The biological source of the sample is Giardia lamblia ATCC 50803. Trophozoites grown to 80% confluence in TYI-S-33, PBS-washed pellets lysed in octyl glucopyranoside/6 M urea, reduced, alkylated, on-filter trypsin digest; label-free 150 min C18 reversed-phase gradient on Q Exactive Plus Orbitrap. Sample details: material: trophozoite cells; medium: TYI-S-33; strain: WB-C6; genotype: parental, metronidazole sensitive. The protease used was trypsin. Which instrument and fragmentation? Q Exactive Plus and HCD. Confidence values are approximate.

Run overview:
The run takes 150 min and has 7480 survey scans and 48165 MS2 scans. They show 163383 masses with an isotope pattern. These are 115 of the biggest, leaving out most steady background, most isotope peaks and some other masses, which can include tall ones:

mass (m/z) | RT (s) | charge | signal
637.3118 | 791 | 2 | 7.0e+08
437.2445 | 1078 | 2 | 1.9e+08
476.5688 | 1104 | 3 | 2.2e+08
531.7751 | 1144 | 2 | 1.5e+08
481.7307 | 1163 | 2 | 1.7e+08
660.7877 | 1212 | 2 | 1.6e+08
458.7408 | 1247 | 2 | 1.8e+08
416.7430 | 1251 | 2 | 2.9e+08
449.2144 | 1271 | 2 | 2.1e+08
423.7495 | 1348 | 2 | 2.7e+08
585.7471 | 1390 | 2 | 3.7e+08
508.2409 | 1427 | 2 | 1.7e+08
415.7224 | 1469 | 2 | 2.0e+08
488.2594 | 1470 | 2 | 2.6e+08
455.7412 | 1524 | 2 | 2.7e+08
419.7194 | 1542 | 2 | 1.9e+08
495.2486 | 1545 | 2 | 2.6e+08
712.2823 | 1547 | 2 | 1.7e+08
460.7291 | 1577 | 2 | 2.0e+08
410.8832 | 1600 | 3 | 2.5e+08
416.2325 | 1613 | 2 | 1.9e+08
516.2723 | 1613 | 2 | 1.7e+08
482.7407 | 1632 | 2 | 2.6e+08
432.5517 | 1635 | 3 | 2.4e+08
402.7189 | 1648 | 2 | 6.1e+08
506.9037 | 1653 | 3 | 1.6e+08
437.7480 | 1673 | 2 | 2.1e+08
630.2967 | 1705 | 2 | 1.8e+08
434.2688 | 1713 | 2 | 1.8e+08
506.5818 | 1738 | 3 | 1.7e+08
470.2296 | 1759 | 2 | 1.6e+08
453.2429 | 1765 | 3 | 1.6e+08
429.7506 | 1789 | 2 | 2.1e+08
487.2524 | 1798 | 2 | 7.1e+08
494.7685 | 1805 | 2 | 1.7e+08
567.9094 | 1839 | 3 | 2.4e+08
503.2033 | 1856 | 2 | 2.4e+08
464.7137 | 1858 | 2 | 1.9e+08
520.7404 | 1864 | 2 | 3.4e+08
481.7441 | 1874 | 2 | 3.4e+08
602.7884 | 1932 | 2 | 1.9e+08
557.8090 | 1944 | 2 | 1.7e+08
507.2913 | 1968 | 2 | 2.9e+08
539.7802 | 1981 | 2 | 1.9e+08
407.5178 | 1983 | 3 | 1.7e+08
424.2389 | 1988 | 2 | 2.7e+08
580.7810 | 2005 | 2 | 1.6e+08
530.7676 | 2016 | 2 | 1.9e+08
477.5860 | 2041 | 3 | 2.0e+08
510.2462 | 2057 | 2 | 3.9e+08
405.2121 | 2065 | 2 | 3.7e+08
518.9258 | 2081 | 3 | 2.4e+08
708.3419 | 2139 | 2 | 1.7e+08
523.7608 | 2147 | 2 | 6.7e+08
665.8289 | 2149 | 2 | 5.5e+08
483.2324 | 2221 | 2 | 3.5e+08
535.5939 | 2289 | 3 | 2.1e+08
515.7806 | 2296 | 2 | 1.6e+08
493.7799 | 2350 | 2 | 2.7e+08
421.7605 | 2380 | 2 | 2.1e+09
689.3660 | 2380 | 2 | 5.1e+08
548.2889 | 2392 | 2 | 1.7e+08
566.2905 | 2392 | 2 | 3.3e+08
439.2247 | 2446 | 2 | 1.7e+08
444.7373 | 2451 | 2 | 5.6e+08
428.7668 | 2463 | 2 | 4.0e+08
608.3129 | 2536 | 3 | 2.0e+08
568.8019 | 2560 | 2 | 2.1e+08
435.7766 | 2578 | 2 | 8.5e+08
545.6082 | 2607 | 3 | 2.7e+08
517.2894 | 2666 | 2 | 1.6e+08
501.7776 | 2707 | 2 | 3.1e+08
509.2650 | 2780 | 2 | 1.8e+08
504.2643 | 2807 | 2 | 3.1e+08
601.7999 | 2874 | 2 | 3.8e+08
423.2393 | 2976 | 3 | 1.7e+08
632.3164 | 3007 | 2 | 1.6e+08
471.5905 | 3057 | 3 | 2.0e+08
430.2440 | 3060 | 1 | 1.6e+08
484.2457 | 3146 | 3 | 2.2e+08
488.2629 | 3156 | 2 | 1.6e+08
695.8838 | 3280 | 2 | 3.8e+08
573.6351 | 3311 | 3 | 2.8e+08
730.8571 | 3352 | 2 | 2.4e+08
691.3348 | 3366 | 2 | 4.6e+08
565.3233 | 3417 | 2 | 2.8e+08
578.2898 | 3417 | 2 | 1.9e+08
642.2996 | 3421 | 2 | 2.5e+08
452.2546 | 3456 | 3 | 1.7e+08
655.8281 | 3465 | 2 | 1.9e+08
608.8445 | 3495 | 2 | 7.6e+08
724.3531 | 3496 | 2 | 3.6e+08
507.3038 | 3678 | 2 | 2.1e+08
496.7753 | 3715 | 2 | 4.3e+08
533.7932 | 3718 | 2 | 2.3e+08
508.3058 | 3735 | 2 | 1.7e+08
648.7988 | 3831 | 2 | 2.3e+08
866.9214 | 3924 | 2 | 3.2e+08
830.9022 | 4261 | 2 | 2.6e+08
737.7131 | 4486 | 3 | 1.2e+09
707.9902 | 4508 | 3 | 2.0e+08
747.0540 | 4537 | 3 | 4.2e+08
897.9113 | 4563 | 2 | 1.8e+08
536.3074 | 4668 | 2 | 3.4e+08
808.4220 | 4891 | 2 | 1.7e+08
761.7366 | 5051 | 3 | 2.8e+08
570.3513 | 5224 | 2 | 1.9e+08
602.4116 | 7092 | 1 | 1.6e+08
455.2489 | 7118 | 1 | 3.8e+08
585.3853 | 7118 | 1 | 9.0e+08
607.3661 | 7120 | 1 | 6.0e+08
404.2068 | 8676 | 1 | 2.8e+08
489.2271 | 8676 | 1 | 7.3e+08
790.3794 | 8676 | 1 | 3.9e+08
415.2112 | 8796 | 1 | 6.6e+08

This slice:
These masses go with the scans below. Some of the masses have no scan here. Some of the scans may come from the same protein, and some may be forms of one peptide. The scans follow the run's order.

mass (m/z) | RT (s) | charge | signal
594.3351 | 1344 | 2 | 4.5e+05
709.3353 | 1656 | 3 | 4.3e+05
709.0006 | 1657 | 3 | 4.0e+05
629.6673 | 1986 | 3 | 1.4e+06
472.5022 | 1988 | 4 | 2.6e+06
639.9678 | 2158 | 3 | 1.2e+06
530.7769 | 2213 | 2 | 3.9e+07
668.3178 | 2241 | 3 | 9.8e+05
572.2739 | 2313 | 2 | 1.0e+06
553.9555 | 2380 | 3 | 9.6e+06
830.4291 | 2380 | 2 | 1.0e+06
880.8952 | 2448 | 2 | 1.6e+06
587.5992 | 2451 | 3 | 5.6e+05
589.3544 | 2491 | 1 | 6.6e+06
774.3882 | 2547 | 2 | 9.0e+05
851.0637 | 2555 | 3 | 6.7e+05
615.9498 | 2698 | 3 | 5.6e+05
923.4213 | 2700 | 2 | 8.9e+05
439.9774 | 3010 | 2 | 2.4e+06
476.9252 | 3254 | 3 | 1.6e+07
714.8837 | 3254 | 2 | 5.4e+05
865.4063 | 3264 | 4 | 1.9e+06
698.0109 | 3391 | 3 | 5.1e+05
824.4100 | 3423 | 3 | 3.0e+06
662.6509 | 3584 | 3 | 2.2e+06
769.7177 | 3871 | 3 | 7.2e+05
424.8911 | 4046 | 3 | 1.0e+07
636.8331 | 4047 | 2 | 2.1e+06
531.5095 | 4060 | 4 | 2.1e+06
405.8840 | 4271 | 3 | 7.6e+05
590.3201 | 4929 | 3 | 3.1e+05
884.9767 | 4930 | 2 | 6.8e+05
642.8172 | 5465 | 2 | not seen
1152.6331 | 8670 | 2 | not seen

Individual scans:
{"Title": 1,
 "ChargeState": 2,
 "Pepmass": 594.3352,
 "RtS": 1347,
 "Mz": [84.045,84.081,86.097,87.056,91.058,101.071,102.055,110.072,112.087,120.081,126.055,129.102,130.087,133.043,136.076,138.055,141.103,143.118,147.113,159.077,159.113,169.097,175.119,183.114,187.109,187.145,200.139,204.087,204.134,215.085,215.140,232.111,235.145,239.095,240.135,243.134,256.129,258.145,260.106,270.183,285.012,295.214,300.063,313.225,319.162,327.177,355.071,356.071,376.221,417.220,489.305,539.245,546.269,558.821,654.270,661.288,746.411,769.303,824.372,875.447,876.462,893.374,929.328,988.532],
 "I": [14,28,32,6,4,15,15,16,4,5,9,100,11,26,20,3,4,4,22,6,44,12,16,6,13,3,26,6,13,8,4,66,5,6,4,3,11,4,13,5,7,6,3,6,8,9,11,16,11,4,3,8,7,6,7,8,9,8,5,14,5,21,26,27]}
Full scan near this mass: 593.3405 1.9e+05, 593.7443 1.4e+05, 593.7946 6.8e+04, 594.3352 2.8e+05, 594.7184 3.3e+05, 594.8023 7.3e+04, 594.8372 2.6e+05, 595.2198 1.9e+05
What it could be:
1) AKLEEQITQK - 99%
Fragment ions:
y1: 147.113
y3: 376.221
y4: 489.305
y6: 746.411
y7: 875.447
y8: 988.532
y9^2: 558.821
b2: 200.139
b3: 313.225
y1-H2O: 129.102
y1-NH3: 130.087
y2-NH3: 258.145
b2-NH3: 183.114
b3-H2O: 295.214
immonium E-H2O: 84.045
immonium K-NH3: 84.081
immonium L/I: 86.097
immonium Q: 101.071
immonium E: 102.055
Further peaks fit a co-eluting peptide: C(cam)VC(cam)DDGYDGK/2 at m/z 594.72, with y2 204.134, b2 260.106, y3 319.162, y5 539.245, y7 769.303, y8 929.328

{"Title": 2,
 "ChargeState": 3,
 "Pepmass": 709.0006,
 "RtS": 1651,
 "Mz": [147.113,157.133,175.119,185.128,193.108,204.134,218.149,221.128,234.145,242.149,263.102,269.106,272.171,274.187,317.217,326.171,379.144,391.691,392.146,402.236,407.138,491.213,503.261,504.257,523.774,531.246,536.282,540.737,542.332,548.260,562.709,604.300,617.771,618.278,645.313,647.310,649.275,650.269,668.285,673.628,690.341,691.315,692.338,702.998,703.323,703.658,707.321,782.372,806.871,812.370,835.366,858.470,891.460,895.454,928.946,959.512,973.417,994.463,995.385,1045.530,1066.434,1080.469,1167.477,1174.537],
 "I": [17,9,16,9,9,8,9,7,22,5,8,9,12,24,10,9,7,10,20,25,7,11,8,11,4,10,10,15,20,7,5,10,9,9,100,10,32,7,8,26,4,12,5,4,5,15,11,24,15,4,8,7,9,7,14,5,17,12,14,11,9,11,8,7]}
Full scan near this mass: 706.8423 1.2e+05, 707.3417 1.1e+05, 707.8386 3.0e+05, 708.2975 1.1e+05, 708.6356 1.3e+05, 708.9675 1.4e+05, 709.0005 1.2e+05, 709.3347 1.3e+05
What it could be:
1) HMDNRPNTNPGPGAYTPASK - 90%
Fragment ions:
y1: 147.113
y2: 234.145
y4: 402.236
y9: 891.460
y11: 1045.530
y18^2: 928.946
y19^2: 994.463
b2: 269.106
b9: 1080.469
b9^2: 540.737
b11^2: 617.771
y4-NH3^2: 193.108
precursor-H2O^3: 702.998
precursor-NH3^3: 703.323
b11^2 isotope: 618.278

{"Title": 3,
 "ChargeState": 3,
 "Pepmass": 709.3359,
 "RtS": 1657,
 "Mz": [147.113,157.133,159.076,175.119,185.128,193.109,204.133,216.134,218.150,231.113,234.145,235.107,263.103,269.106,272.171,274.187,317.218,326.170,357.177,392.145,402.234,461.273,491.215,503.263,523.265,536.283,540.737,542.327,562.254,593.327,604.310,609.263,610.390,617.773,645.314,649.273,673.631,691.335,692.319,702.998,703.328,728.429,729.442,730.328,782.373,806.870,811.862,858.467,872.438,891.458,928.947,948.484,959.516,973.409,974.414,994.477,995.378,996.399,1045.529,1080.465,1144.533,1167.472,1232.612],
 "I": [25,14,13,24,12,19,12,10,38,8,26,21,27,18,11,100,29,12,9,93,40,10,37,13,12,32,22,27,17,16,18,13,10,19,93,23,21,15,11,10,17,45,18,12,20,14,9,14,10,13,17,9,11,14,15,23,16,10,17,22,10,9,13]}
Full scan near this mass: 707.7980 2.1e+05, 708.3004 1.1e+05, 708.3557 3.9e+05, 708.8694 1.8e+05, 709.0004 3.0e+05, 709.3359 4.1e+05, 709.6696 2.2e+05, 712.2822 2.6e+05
What it could be:
1) HMDNRPNTNPGPGAYTPASK at M+1 - 99%
Fragment ions:
y1: 147.113
y2: 234.145
y4: 402.234
y9: 891.458
y10: 948.484
y11: 1045.529
y11^2: 523.265
y18^2: 928.947
y19^2: 994.477
b2: 269.106
b9: 1080.465
b9^2: 540.737
b11^2: 617.773
b14^2: 730.328
b15^2: 811.862
y2-H2O: 216.134
y4-NH3^2: 193.109
b11-NH3^2: 609.263
precursor-H2O^3: 702.998
precursor-NH3^3: 703.328
TPAS internal: 357.177

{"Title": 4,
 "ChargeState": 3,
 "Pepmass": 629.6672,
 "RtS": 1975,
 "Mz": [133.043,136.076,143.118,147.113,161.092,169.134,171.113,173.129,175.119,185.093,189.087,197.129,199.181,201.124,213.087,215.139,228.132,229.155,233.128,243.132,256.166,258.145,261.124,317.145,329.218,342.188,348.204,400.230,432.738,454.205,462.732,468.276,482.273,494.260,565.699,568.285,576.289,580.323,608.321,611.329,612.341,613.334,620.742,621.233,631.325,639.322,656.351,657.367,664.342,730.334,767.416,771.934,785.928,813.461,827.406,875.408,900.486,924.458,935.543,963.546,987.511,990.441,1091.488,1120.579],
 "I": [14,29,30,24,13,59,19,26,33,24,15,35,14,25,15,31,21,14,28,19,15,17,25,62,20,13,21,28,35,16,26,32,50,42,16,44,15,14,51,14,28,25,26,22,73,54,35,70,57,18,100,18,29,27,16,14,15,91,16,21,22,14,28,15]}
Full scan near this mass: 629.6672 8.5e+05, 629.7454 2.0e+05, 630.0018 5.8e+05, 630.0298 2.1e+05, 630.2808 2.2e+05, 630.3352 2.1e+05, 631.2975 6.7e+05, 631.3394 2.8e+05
What it could be:
1) ARNPEAKPVPYPIHPSN - 99%
Fragment ions:
y3: 317.145
y4: 454.205
y6: 664.342
y7: 827.406
y8: 924.458
y8^2: 462.732
y10: 1120.579
b3: 342.188
b5: 568.285
b6: 639.322
b7: 767.416
b8^2: 432.738
b9: 963.546
b9^2: 482.273
b14^2: 785.928
a6: 611.329
a9: 935.543
PIH internal: 348.204
PYPIH internal: 608.321
immonium Y: 136.076

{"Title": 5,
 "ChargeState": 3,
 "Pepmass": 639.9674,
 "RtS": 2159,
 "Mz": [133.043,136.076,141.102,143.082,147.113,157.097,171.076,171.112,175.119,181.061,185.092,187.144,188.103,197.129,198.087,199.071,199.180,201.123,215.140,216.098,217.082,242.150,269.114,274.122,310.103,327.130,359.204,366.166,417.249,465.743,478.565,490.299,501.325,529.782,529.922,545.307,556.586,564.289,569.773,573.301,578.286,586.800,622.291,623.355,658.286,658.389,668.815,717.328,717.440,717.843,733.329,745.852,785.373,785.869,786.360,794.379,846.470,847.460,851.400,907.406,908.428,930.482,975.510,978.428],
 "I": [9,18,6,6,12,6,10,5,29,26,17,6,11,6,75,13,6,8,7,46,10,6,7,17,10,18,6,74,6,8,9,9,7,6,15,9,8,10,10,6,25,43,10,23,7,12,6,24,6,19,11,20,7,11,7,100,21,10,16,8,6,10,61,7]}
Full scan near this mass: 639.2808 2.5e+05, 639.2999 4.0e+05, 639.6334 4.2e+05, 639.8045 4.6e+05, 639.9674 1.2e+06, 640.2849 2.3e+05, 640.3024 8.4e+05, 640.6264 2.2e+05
What it could be:
1) NTNPGPGAYDQGEDAVRR at M+1 - 90%
Fragment ions:
y1: 175.119
y4: 501.325
y8: 930.482
y8^2: 465.743
y12^2: 668.815
y14^2: 745.852
y15^2: 794.379
y15^3: 529.922
y16^2: 851.400
b2: 216.098
y15-H2O^2: 785.373
y15-NH3^2: 785.869
b2-H2O: 198.087
b2-NH3: 199.071
a2: 188.103
immonium Y: 136.076

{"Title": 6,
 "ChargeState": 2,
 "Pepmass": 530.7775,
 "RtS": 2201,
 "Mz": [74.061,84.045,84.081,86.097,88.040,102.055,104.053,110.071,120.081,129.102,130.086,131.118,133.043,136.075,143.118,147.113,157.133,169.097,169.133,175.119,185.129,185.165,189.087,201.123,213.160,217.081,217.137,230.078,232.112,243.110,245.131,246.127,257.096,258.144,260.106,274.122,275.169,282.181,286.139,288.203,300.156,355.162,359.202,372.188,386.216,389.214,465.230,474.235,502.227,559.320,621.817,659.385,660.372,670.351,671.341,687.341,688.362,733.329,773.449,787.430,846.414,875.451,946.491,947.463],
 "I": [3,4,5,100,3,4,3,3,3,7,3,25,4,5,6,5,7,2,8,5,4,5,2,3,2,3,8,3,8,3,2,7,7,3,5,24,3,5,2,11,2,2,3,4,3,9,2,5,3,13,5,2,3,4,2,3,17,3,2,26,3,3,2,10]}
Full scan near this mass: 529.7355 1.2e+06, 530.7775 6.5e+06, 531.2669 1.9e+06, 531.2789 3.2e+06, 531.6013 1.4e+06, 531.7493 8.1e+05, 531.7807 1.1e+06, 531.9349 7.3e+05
What it could be:
1) IC(cam)VEGINQK - 99%
Fragment ions:
y1: 147.113
y2: 275.169
y3: 389.214
y5: 559.320
y6: 688.362
y7: 787.430
y8: 947.463
y8^2: 474.235
b2: 274.122
y1-H2O: 129.102
y1-NH3: 130.086
y2-NH3: 258.144
y3-NH3: 372.188
y6-H2O: 670.351
y6-NH3: 671.341
y8-H2O^2: 465.230
a2: 246.127
C(cam)V-CO internal: 232.112
NQ internal: 243.110
C(cam)V internal: 260.106
VEG internal: 286.139
EGI internal: 300.156
immonium E-H2O: 84.045
immonium K-NH3: 84.081
immonium L/I: 86.097
immonium E: 102.055
immonium C(cam): 133.043

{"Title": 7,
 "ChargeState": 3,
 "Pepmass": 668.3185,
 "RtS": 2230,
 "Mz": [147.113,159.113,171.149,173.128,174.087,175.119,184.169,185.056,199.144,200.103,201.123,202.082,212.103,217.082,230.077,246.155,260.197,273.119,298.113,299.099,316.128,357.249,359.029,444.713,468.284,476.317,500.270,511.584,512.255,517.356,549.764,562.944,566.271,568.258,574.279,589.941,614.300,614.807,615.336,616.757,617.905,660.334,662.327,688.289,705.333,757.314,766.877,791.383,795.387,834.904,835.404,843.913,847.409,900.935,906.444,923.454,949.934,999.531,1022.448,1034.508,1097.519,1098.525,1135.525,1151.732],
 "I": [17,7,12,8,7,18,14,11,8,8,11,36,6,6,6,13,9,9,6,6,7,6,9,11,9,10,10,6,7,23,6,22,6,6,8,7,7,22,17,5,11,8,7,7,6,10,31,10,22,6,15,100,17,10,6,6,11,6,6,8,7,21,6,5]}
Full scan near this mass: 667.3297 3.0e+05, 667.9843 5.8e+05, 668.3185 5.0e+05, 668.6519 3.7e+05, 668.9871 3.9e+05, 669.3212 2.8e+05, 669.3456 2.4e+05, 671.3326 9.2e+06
What it could be:
1) NSNPGPGTYDQNESPIRR at M+1 - 90%
Fragment ions:
y1: 175.119
y8: 999.531
y8^2: 500.270
y13^2: 766.877
y14^2: 795.387
y15^2: 843.913
y15^3: 562.944
y16^2: 900.935
b2: 202.082
b3: 316.128
y15-H2O^2: 834.904
y15-NH3^2: 835.404
b2-NH3: 185.056
b3-H2O: 298.113
b3-NH3: 299.099
a2: 174.087
GPG internal: 212.103

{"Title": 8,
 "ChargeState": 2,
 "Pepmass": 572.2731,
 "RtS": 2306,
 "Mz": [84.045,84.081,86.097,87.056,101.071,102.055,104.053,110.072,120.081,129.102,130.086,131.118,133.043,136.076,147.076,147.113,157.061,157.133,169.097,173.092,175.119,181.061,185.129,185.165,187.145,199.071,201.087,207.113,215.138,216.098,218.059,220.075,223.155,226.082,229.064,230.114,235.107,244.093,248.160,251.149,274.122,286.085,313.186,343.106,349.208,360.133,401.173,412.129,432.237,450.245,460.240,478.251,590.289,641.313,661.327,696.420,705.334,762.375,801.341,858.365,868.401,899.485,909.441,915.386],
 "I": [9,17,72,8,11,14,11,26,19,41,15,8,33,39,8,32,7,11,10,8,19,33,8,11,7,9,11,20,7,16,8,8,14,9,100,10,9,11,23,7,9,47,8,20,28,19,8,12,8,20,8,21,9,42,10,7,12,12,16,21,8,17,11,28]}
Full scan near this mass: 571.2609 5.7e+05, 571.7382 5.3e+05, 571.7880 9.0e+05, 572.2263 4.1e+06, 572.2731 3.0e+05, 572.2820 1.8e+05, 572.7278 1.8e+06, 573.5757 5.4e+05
What it could be:
1) AYFTANAETR - 90%
Fragment ions:
y1: 175.119
y5: 590.289
y6: 661.327
y7: 762.375
y8: 909.441
b2: 235.107
a2: 207.113
immonium E-H2O: 84.045
immonium N: 87.056
immonium E: 102.055
immonium F: 120.081
immonium Y: 136.076

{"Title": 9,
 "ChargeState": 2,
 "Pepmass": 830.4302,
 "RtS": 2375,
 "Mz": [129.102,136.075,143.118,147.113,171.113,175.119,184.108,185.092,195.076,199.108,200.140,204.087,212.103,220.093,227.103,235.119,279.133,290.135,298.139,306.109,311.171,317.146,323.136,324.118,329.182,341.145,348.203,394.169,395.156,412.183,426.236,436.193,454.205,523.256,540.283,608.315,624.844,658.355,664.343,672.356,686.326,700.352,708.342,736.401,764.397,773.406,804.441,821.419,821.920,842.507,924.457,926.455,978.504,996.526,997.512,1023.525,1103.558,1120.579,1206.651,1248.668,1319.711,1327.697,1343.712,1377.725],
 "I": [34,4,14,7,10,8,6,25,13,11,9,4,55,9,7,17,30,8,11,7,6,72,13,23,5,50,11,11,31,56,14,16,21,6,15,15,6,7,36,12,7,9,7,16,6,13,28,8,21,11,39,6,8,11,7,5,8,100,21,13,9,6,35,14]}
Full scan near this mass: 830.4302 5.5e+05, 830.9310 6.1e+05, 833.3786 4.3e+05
Against scan 4, this peptide measures about 227.13 Da lighter. Recurring here: that scan's y3, y4, y6, y8 and y10. Shifted by that mass, divided by the ion's charge: that scan's b5 to 341.145 (b3 here), b6 to 412.183 (b4 here), b7 to 540.283 (b5 here), b9 to 736.401 (b7 here), b14^2 to 672.356 (b12^2 here).
What it could be:
1) NPEAKPVPYPIHPSN - 99%
Fragment ions:
y2: 220.093
y3: 317.146
y4: 454.205
y6: 664.343
y8: 924.457
y9: 1023.525
y10: 1120.579
y11: 1248.668
y11^2: 624.844
y12: 1319.711
y14^2: 773.406
b2: 212.103
b3: 341.145
b4: 412.183
b5: 540.283
b7: 736.401
b11: 1206.651
b12: 1343.712
b12^2: 672.356
b14^2: 764.397
y4-H2O: 436.193
y10-NH3: 1103.558
b2-NH3: 195.076
b3-H2O: 323.136
b3-NH3: 324.118
b4-H2O: 394.169
b4-NH3: 395.156
b5-NH3: 523.256
b9-H2O: 978.504
a2: 184.108
precursor-H2O^2: 821.419
precursor-NH3^2: 821.920
PS internal: 185.092
PE-CO internal: 199.108
AK internal: 200.140
PE internal: 227.103
HP internal: 235.119
PEA internal: 298.139
EAK-H2O internal: 311.171
EAK internal: 329.182
PIH internal: 348.203
PEAK internal: 426.236
PYPIH internal: 608.315
immonium Y: 136.075

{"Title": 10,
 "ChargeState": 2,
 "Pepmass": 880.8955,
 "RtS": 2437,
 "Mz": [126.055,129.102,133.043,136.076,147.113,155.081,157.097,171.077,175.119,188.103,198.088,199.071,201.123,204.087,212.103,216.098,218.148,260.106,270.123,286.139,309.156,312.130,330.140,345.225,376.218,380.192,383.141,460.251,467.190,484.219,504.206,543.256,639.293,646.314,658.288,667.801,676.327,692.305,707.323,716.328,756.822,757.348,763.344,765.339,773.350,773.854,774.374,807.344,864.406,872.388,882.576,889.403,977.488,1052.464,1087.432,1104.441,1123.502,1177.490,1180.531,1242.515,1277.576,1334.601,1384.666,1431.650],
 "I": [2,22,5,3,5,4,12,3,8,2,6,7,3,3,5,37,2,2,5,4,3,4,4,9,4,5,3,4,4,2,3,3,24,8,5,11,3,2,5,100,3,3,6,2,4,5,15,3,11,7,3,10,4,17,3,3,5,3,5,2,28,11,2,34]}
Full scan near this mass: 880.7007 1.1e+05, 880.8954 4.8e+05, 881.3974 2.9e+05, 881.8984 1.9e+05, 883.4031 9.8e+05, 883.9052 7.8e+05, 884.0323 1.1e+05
What it could be:
1) NTNPGPGAYDQGEDAVR - 99%
Fragment ions:
y1: 175.119
y3: 345.225
y4: 460.251
y6: 646.314
y7: 774.374
y8: 889.403
y9: 1052.464
y10: 1123.502
y11: 1180.531
y12: 1277.576
y12^2: 639.293
y13: 1334.601
y13^2: 667.801
y14: 1431.650
y14^2: 716.328
y15^2: 773.350
b2: 216.098
b3: 330.140
b5: 484.219
b9: 872.388
y7-NH3: 757.348
y14-H2O^2: 707.323
b2-H2O: 198.088
b2-NH3: 199.071
b3-H2O: 312.130
b5-NH3: 467.190
b8-NH3: 692.305
a2: 188.103
PG internal: 155.081
NP internal: 212.103
DAV internal: 286.139
PGPG internal: 309.156
PGPGA internal: 380.192
PGAYD internal: 504.206
PGPGAY internal: 543.256
immonium Y: 136.076
y15^2 isotope: 773.854

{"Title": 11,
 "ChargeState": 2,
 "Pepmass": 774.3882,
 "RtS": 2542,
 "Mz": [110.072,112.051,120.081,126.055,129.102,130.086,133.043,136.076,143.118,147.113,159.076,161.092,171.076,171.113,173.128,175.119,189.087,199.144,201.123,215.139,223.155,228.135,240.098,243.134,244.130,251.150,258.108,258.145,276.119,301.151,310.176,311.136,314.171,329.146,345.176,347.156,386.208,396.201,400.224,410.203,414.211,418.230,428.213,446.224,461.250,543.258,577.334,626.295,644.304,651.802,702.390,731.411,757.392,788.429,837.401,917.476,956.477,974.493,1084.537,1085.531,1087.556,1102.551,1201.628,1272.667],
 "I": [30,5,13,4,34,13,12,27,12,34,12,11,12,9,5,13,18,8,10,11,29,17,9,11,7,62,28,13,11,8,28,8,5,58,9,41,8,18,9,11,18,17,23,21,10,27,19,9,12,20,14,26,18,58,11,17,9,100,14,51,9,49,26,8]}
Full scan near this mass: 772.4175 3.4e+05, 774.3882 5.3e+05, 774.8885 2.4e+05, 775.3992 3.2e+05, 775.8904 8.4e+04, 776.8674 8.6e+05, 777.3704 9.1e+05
What it could be:
1) TSSAVQGEGPGPGLYK - 99%
Fragment ions:
y1: 147.113
y2: 310.176
y5: 577.334
y7: 731.411
y8: 788.429
y9: 917.476
y10: 974.493
y11: 1102.551
y12: 1201.628
y13: 1272.667
b2: 189.087
b3: 276.119
b4: 347.156
b5: 446.224
y1-H2O: 129.102
y1-NH3: 130.086
y8-NH3^2: 386.208
y10-H2O: 956.477
y11-H2O: 1084.537
y11-NH3: 1085.531
b2-H2O: 171.076
b3-H2O: 258.108
b4-H2O: 329.146
b5-H2O: 428.213
a2: 161.092
a5: 418.230
AV-CO internal: 143.118
SA internal: 159.076
AV internal: 171.113
VQ internal: 228.135
SAV internal: 258.145
SSAV internal: 345.176
immonium Y: 136.076

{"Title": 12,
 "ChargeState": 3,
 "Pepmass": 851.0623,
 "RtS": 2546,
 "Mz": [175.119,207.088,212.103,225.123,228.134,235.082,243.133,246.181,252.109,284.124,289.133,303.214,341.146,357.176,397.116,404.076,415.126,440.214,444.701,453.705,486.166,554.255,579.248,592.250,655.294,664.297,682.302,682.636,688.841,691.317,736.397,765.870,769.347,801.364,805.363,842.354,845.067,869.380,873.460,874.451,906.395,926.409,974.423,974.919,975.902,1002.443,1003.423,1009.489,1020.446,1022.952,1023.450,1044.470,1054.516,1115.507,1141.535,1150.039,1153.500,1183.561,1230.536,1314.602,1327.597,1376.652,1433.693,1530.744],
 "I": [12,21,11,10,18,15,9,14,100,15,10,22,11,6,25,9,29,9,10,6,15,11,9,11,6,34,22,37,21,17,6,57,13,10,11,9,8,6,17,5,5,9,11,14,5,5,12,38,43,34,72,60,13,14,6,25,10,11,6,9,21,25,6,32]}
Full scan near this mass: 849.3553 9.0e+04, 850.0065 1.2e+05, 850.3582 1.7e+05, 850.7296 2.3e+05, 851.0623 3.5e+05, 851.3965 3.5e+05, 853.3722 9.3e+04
What it could be:
1) HNPNEVNTNPGPGAYDHGNYGVVK at M+1 - 90%
Fragment ions:
y2: 246.181
y7: 736.397
y8: 873.460
y13: 1376.652
y13^2: 688.841
y14: 1433.693
y15: 1530.744
y15^2: 765.870
y22^2: 1150.039
b2: 252.109
b5: 592.250
b6: 691.317
b7: 805.363
b8: 906.395
b8^2: 453.705
b9: 1020.446
y22-NH3^2: 1141.535
b2-NH3: 235.082
b8-H2O^2: 444.701
b9-H2O: 1002.443
b9-NH3: 1003.423
b11-NH3^2: 579.248
precursor-NH3^3: 845.067
GPG internal: 212.103
PNE internal: 341.146
PNEV internal: 440.214
PNEVN internal: 554.255

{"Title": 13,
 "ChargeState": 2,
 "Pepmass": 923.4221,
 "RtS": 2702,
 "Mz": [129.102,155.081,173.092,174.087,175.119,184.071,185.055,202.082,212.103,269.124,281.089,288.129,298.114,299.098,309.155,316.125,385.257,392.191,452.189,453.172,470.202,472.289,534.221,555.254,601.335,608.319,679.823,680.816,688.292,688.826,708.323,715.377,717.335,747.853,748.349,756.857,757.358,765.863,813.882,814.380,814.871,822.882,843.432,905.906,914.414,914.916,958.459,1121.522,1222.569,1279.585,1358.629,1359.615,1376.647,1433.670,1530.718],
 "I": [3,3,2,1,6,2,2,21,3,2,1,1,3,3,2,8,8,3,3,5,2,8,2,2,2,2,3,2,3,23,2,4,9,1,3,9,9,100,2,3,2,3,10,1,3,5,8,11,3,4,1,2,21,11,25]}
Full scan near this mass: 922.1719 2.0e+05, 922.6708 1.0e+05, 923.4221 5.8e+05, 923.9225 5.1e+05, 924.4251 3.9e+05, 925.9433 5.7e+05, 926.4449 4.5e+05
What it could be:
1) NSNPGPGTYDQNESPIR - 99%
Fragment ions:
y1: 175.119
y3: 385.257
y4: 472.289
y5: 601.335
y6: 715.377
y7: 843.432
y8: 958.459
y9: 1121.522
y10: 1222.569
y11: 1279.585
y12: 1376.647
y12^2: 688.826
y13: 1433.670
y13^2: 717.335
y14: 1530.718
y14^2: 765.863
y15^2: 822.882
b2: 202.082
b3: 316.125
b5: 470.202
y12-H2O: 1358.629
y12-NH3: 1359.615
y12-H2O^2: 679.823
y14-H2O^2: 756.857
y14-NH3^2: 757.358
y15-H2O^2: 813.882
b2-H2O: 184.071
b2-NH3: 185.055
b3-H2O: 298.114
b3-NH3: 299.098
b5-H2O: 452.189
b5-NH3: 453.172
a2: 174.087
a3: 288.129
precursor-H2O^2: 914.414
precursor-NH3^2: 914.916
PG internal: 155.081
NP internal: 212.103
NPG internal: 269.124
PGPG internal: 309.155
PGTYD internal: 534.221
y15-H2O^2 isotope: 814.380

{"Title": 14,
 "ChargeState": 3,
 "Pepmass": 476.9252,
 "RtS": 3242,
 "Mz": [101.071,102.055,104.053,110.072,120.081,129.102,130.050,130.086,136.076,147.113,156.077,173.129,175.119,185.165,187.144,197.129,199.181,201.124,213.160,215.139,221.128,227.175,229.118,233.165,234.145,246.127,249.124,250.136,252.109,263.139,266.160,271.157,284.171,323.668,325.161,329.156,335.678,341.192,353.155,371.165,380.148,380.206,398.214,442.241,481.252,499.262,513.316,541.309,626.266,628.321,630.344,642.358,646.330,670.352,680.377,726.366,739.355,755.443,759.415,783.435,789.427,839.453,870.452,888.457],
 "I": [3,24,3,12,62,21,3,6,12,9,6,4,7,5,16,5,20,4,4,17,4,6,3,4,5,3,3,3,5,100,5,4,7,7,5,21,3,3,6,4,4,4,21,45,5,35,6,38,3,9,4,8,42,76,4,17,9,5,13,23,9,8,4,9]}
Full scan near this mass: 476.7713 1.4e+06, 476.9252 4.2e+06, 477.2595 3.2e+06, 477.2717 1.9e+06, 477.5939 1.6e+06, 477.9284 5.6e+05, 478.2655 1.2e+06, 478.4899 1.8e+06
What it could be:
1) RGDIVEIFTGGHK - 99%
Fragment ions:
y1: 147.113
y2: 284.171
y3: 341.192
y4: 398.214
y5: 499.262
y5^2: 250.136
y6: 646.330
y6^2: 323.668
y7: 759.415
y8: 888.457
b3: 329.156
b4: 442.241
b5: 541.309
b5^2: 271.157
b6: 670.352
b6^2: 335.678
b7: 783.435
y1-H2O: 129.102
y1-NH3: 130.086
y2-H2O: 266.160
y4-H2O: 380.206
y5-H2O: 481.252
y6-H2O: 628.321
y8-H2O: 870.452
b3-H2O^2: 156.077
a5: 513.316
a6: 642.358
a7: 755.443
IV-CO internal: 185.165
DI-CO internal: 201.124
IV internal: 213.160
FT-CO internal: 221.128
DI internal: 229.118
FT internal: 249.124
GGH internal: 252.109
TGGH internal: 353.155
immonium E: 102.055
immonium H: 110.072
immonium F: 120.081

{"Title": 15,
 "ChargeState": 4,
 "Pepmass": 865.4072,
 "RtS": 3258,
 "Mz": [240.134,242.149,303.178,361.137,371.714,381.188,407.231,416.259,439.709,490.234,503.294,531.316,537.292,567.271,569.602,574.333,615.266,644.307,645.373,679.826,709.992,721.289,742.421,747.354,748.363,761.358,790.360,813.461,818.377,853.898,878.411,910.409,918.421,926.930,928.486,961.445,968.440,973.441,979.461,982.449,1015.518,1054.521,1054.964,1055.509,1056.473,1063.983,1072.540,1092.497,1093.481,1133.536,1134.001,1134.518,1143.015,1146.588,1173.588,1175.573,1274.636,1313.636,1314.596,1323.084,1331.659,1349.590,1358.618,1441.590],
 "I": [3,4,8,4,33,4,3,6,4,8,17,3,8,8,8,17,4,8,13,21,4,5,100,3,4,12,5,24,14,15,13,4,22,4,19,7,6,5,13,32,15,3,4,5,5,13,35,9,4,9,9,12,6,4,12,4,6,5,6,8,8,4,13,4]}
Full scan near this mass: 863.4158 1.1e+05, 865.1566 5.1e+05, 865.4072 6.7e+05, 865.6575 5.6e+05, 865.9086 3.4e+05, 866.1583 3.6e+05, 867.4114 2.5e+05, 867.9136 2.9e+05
What it could be:
1) TAAHRPEDTPGPGAYNAEQYGTTGSDAPAASLAGR at M+1 - 99%
Fragment ions:
y3: 303.178
y4: 416.259
y5: 503.294
y6: 574.333
y7: 645.373
y8: 742.421
y8^2: 371.714
y9: 813.461
y9^2: 407.231
y10: 928.486
y11: 1015.518
y12: 1072.540
y13: 1173.588
y14: 1274.636
y15: 1331.659
b4: 381.188
b5: 537.292
b8: 878.411
b8^2: 439.709
b9: 979.461
b9^2: 490.234
b11: 1133.536
b11^2: 567.271
b13^2: 644.307
b14^2: 679.826
b15^2: 761.358
b16^2: 818.377
b17^2: 853.898
b17^3: 569.602
b18^2: 918.421
b19^2: 982.449
b20^2: 1063.983
b21^2: 1092.497
b22^2: 1143.015
b26^2: 1323.084
y12-H2O: 1054.521
y12-NH3: 1055.509
y15-H2O: 1313.636
b9-H2O: 961.445
b19-H2O^2: 973.441
b22-H2O^2: 1134.001
b27-H2O^2: 1349.590
APA internal: 240.134
LAG internal: 242.149
TGSD internal: 361.137

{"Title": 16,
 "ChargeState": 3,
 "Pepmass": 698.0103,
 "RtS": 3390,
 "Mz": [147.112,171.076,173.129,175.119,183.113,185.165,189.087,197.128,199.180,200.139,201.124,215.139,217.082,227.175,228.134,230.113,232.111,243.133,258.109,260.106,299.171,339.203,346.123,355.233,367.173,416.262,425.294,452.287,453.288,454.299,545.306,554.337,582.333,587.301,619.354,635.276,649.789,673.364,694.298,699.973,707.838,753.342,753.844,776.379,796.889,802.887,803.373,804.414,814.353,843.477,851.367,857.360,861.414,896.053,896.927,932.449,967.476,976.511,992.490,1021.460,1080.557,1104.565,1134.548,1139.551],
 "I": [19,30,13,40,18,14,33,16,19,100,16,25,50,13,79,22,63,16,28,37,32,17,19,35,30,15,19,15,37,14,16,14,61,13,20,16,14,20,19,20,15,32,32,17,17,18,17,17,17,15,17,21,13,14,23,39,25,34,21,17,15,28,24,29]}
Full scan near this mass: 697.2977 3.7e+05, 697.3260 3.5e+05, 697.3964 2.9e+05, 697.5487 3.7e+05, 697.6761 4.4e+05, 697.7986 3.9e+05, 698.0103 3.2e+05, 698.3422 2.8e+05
What it could be:
1) NLAAEC(cam)NTLQEEVTTNKR at M+1 - 90%
Fragment ions:
y1: 175.119
y5: 619.354
y8: 976.511
y9: 1104.565
y13^2: 796.889
y14^2: 861.414
y15^2: 896.927
y16^2: 932.449
b2: 228.134
b3: 299.171
a2: 200.139

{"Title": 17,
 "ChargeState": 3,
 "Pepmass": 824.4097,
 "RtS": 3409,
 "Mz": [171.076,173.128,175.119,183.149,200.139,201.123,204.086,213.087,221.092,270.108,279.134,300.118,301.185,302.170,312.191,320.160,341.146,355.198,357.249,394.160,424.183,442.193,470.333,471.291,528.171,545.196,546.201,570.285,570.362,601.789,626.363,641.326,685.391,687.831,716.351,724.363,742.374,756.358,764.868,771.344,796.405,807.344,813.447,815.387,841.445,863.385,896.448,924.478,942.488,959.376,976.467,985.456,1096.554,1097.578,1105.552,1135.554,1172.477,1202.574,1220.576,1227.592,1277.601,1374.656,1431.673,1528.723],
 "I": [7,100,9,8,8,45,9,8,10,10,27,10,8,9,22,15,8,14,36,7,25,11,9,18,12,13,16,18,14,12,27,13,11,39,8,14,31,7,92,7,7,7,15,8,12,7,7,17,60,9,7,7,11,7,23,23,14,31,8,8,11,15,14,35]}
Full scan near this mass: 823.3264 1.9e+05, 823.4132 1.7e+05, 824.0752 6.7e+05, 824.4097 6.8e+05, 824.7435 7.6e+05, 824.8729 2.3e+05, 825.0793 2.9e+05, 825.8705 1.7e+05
What it could be:
1) TVTAKPDQTPGPGDYEQDVNPIK at M+1 - 99%
Fragment ions:
y3: 357.249
y4: 471.291
y5: 570.362
y6: 685.391
y7: 813.447
y9: 1105.552
y10: 1220.576
y11: 1277.601
y12: 1374.656
y12^2: 687.831
y13: 1431.673
y13^2: 716.351
y15^2: 815.387
y18^2: 985.456
y21^2: 1135.554
b2: 201.123
b3: 302.170
b8: 841.445
b9: 942.488
b11: 1096.554
b15: 1528.723
b15^2: 764.868
y10-H2O: 1202.574
y10-H2O^2: 601.789
y18-H2O^2: 976.467
b4-H2O: 355.198
b9-H2O: 924.478
b15-NH3^2: 756.358
a2: 173.128
AK internal: 200.139
PD internal: 213.087
PGD internal: 270.108
TAK internal: 301.185
PDQ internal: 341.146
PGPGD internal: 424.183
PDQT internal: 442.193

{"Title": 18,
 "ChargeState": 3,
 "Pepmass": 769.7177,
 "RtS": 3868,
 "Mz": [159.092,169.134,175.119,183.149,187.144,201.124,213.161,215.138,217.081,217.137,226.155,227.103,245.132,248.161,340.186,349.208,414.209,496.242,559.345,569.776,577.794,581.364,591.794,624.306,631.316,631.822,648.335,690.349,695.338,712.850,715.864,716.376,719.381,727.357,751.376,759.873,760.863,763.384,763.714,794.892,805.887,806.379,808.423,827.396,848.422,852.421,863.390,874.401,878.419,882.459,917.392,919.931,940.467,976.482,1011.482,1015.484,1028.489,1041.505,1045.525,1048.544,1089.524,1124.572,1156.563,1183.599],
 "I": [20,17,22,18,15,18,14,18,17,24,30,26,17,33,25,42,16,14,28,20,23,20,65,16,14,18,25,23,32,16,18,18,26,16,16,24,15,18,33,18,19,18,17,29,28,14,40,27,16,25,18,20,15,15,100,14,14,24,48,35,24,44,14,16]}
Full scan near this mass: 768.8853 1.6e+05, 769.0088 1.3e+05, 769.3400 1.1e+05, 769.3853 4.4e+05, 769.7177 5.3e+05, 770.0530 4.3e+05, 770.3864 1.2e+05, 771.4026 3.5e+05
What it could be: no peptide assigned

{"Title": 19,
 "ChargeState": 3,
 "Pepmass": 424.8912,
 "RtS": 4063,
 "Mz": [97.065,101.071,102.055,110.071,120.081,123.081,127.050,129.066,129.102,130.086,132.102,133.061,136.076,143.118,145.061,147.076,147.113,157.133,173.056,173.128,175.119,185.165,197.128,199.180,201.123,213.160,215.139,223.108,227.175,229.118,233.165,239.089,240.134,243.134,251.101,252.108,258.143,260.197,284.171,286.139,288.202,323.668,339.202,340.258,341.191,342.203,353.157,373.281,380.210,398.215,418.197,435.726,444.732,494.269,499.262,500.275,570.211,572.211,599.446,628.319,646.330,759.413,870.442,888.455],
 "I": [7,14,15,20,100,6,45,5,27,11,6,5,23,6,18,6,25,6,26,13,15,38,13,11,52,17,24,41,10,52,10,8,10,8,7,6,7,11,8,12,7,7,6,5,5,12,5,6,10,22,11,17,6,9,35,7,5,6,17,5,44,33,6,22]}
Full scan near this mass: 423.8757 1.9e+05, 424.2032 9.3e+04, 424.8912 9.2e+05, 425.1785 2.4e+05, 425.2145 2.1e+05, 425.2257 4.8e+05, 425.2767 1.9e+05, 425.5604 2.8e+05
Relative to scan 14, the neutral mass is about 156.10 Da lighter. Shared peaks include scan 14's y2, y3, y4, y5, y6, y6^2, y7 and y8. Moved by the same mass: that scan's b3 to 173.056 (b2 here), b4 to 286.139 (b3 here).
What it could be:
1) GDIVEIFTGGHK - 99%
Fragment ions:
y1: 147.113
y2: 284.171
y3: 341.191
y4: 398.215
y5: 499.262
y6: 646.330
y6^2: 323.668
y7: 759.413
y7^2: 380.210
y8: 888.455
y8^2: 444.732
y9^2: 494.269
b2: 173.056
b3: 286.139
y1-H2O: 129.102
y1-NH3: 130.086
y6-H2O: 628.319
y8-H2O: 870.442
y8-H2O^2: 435.726
a2: 145.061
a3: 258.143
IV-CO internal: 185.165
DI-CO internal: 201.123
IV internal: 213.160
EI-CO internal: 215.139
DI internal: 229.118
EI internal: 243.134
GGH internal: 252.108
IVE internal: 342.203
TGGH internal: 353.157
immonium E: 102.055
immonium H: 110.071
immonium F: 120.081

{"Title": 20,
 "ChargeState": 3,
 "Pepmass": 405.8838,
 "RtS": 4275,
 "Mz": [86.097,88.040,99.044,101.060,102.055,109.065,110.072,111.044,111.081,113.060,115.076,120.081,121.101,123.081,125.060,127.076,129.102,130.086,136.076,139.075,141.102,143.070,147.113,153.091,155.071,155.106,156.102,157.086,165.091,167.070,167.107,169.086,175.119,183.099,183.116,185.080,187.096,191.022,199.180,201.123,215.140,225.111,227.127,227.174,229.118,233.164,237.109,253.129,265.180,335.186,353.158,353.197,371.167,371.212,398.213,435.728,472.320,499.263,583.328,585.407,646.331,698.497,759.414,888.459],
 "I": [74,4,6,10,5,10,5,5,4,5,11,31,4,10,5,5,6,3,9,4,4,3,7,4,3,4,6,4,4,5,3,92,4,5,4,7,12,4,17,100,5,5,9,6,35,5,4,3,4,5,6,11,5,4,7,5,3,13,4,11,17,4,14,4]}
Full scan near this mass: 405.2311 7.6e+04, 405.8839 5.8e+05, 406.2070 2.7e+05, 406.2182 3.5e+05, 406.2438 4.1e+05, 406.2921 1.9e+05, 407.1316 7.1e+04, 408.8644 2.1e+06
Relative to scan 19, the neutral mass is about 57.02 Da lighter. Recurring here: that scan's y1, y4, y5, y6, y7 and y8. Moved by the same mass: scan 19's b3 to 229.118 (b2 here).
What it could be:
1) DIVEIFTGGHK - 99%
Fragment ions:
y1: 147.113
y4: 398.213
y5: 499.263
y6: 646.331
y7: 759.414
y8: 888.459
b2: 229.118
y1-H2O: 129.102
y1-NH3: 130.086
y8-H2O^2: 435.728
a1: 88.040
a2: 201.123
TGGH internal: 353.158
immonium L/I: 86.097
immonium E: 102.055
immonium H: 110.072
immonium F: 120.081

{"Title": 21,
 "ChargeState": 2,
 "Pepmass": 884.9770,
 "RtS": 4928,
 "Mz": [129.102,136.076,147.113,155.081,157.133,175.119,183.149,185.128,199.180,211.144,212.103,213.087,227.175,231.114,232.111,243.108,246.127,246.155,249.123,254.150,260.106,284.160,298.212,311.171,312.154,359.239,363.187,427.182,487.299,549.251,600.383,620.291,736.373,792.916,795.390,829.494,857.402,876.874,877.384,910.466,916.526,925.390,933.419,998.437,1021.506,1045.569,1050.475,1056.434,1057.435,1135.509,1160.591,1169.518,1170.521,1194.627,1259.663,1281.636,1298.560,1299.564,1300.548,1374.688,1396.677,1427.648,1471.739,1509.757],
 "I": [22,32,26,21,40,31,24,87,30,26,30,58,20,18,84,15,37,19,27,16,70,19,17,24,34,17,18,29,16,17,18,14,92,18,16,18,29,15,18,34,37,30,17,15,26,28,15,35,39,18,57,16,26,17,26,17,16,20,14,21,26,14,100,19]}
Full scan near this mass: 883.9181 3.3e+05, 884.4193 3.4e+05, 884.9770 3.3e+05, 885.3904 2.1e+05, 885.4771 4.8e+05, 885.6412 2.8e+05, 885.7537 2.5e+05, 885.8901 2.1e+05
What it could be:
1) ALLPDVDESTQLQLAR - 99%
Fragment ions:
y1: 175.119
y2: 246.155
y3: 359.239
y4: 487.299
y5: 600.383
y7: 829.494
y8: 916.526
y9: 1045.569
y10: 1160.591
y11: 1259.663
y12: 1374.688
y13: 1471.739
y13^2: 736.373
y14^2: 792.916
b2: 185.128
b3: 298.212
a2: 157.133
PDV internal: 312.154
PDVD internal: 427.182

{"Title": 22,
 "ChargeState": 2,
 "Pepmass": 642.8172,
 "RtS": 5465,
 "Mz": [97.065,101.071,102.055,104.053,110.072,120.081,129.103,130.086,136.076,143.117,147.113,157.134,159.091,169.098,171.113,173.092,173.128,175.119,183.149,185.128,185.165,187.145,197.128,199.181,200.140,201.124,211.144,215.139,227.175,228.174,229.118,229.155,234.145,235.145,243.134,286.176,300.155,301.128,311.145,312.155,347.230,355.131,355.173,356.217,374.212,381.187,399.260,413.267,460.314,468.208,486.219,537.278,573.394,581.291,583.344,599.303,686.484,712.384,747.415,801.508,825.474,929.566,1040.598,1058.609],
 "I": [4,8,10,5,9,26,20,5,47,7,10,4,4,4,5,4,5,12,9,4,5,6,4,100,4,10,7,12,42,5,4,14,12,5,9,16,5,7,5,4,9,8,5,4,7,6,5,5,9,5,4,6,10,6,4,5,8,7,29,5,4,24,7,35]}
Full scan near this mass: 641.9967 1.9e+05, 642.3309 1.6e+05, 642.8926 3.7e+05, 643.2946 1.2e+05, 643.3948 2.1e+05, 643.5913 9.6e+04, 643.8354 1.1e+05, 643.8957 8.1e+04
What it could be: not identified

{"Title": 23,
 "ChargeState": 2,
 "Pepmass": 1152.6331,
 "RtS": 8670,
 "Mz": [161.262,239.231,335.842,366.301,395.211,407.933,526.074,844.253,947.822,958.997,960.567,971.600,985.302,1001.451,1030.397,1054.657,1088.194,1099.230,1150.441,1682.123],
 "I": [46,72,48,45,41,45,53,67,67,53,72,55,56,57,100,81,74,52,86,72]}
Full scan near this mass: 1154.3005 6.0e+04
What it could be: unassigned

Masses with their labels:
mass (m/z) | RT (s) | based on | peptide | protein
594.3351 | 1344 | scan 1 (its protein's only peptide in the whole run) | AKLEEQITQK | GL50803_0016707 (rests on one peptide)
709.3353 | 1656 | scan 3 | HMDNRPNTNPGPGAYTPASK at M+1 | SHIPPO repeat domain-containing protein (A8B9W3)
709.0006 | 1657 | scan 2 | HMDNRPNTNPGPGAYTPASK | SHIPPO repeat domain-containing protein (A8B9W3)
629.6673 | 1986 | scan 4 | ARNPEAKPVPYPIHPSN | Ribosomal protein L26 (A8BFT3)
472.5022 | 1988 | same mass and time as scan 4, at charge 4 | ARNPEAKPVPYPIHPSN | Ribosomal protein L26 (A8BFT3)
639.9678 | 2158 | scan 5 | NTNPGPGAYDQGEDAVRR at M+1 | SHIPPO repeat domain-containing protein (A8B9W3)
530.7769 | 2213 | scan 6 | IC(cam)VEGINQK | Ribosomal protein L26 (A8BFT3)
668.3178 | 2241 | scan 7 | NSNPGPGTYDQNESPIRR at M+1 | SHIPPO repeat domain-containing protein (A8B9W3)
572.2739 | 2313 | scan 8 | AYFTANAETR | Ribosomal protein L26 (A8BFT3)
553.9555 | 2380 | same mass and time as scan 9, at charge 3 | NPEAKPVPYPIHPSN | Ribosomal protein L26 (A8BFT3)
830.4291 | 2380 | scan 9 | NPEAKPVPYPIHPSN | Ribosomal protein L26 (A8BFT3)
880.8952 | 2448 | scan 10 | NTNPGPGAYDQGEDAVR | SHIPPO repeat domain-containing protein (A8B9W3)
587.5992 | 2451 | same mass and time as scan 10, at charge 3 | NTNPGPGAYDQGEDAVR | SHIPPO repeat domain-containing protein (A8B9W3)
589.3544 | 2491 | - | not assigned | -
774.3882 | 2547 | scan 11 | TSSAVQGEGPGPGLYK | SHIPPO repeat domain-containing protein (A8B9W3)
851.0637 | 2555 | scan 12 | HNPNEVNTNPGPGAYDHGNYGVVK at M+1 | SHIPPO repeat domain-containing protein (A8B9W3)
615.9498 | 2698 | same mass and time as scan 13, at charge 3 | NSNPGPGTYDQNESPIR | SHIPPO repeat domain-containing protein (A8B9W3)
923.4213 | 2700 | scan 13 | NSNPGPGTYDQNESPIR | SHIPPO repeat domain-containing protein (A8B9W3)
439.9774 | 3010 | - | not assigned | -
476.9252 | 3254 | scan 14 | RGDIVEIFTGGHK | Ribosomal protein L26 (A8BFT3)
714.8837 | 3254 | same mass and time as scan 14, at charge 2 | RGDIVEIFTGGHK | Ribosomal protein L26 (A8BFT3)
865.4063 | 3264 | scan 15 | TAAHRPEDTPGPGAYNAEQYGTTGSDAPAASLAGR at M+1 | SHIPPO repeat domain-containing protein (A8B9W3)
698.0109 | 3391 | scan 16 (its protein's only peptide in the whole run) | NLAAEC(cam)NTLQEEVTTNKR at M+1 | GL50803_0016707 (rests on one peptide)
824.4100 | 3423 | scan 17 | TVTAKPDQTPGPGDYEQDVNPIK at M+1 | SHIPPO repeat domain-containing protein (A8B9W3)
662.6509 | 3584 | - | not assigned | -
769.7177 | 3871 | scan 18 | not assigned | -
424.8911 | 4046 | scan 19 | GDIVEIFTGGHK | Ribosomal protein L26 (A8BFT3)
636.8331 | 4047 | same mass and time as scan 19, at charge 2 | GDIVEIFTGGHK | Ribosomal protein L26 (A8BFT3)
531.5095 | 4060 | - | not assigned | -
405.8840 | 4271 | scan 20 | DIVEIFTGGHK | Ribosomal protein L26 (A8BFT3)
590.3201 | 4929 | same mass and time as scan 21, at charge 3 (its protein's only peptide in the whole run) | ALLPDVDESTQLQLAR | Phosphoglycolate phosphatase (A8BSX0) (rests on one peptide)
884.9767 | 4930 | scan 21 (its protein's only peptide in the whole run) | ALLPDVDESTQLQLAR | Phosphoglycolate phosphatase (A8BSX0) (rests on one peptide)
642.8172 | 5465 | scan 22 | not assigned | -
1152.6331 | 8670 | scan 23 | not assigned | -

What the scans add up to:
- Scans 1 and 16: 2 peptides of Intraflagellar transport protein 38 (GL50803_0016707, A8BGV3). These scans cover residues 186-203 and 206-215 of its 431 residues.
- Scans 2, 3, 5, 7, 10, 11, 12, 13, 15 and 17: 9 peptides of SHIPPO repeat domain-containing protein (GL50803_0091354, A8B9W3). These scans cover residues 79-96, 107-141, 207-229, 241-264, 282-299, 445-464 and 579-594 of its 615 residues.
- Scans 4, 6, 8, 9, 14, 19 and 20: 7 peptides of Ribosomal protein L26 (GL50803_0015046, A8BFT3). These scans cover residues 17-26, 51-63 and 78-103 of its 135 residues.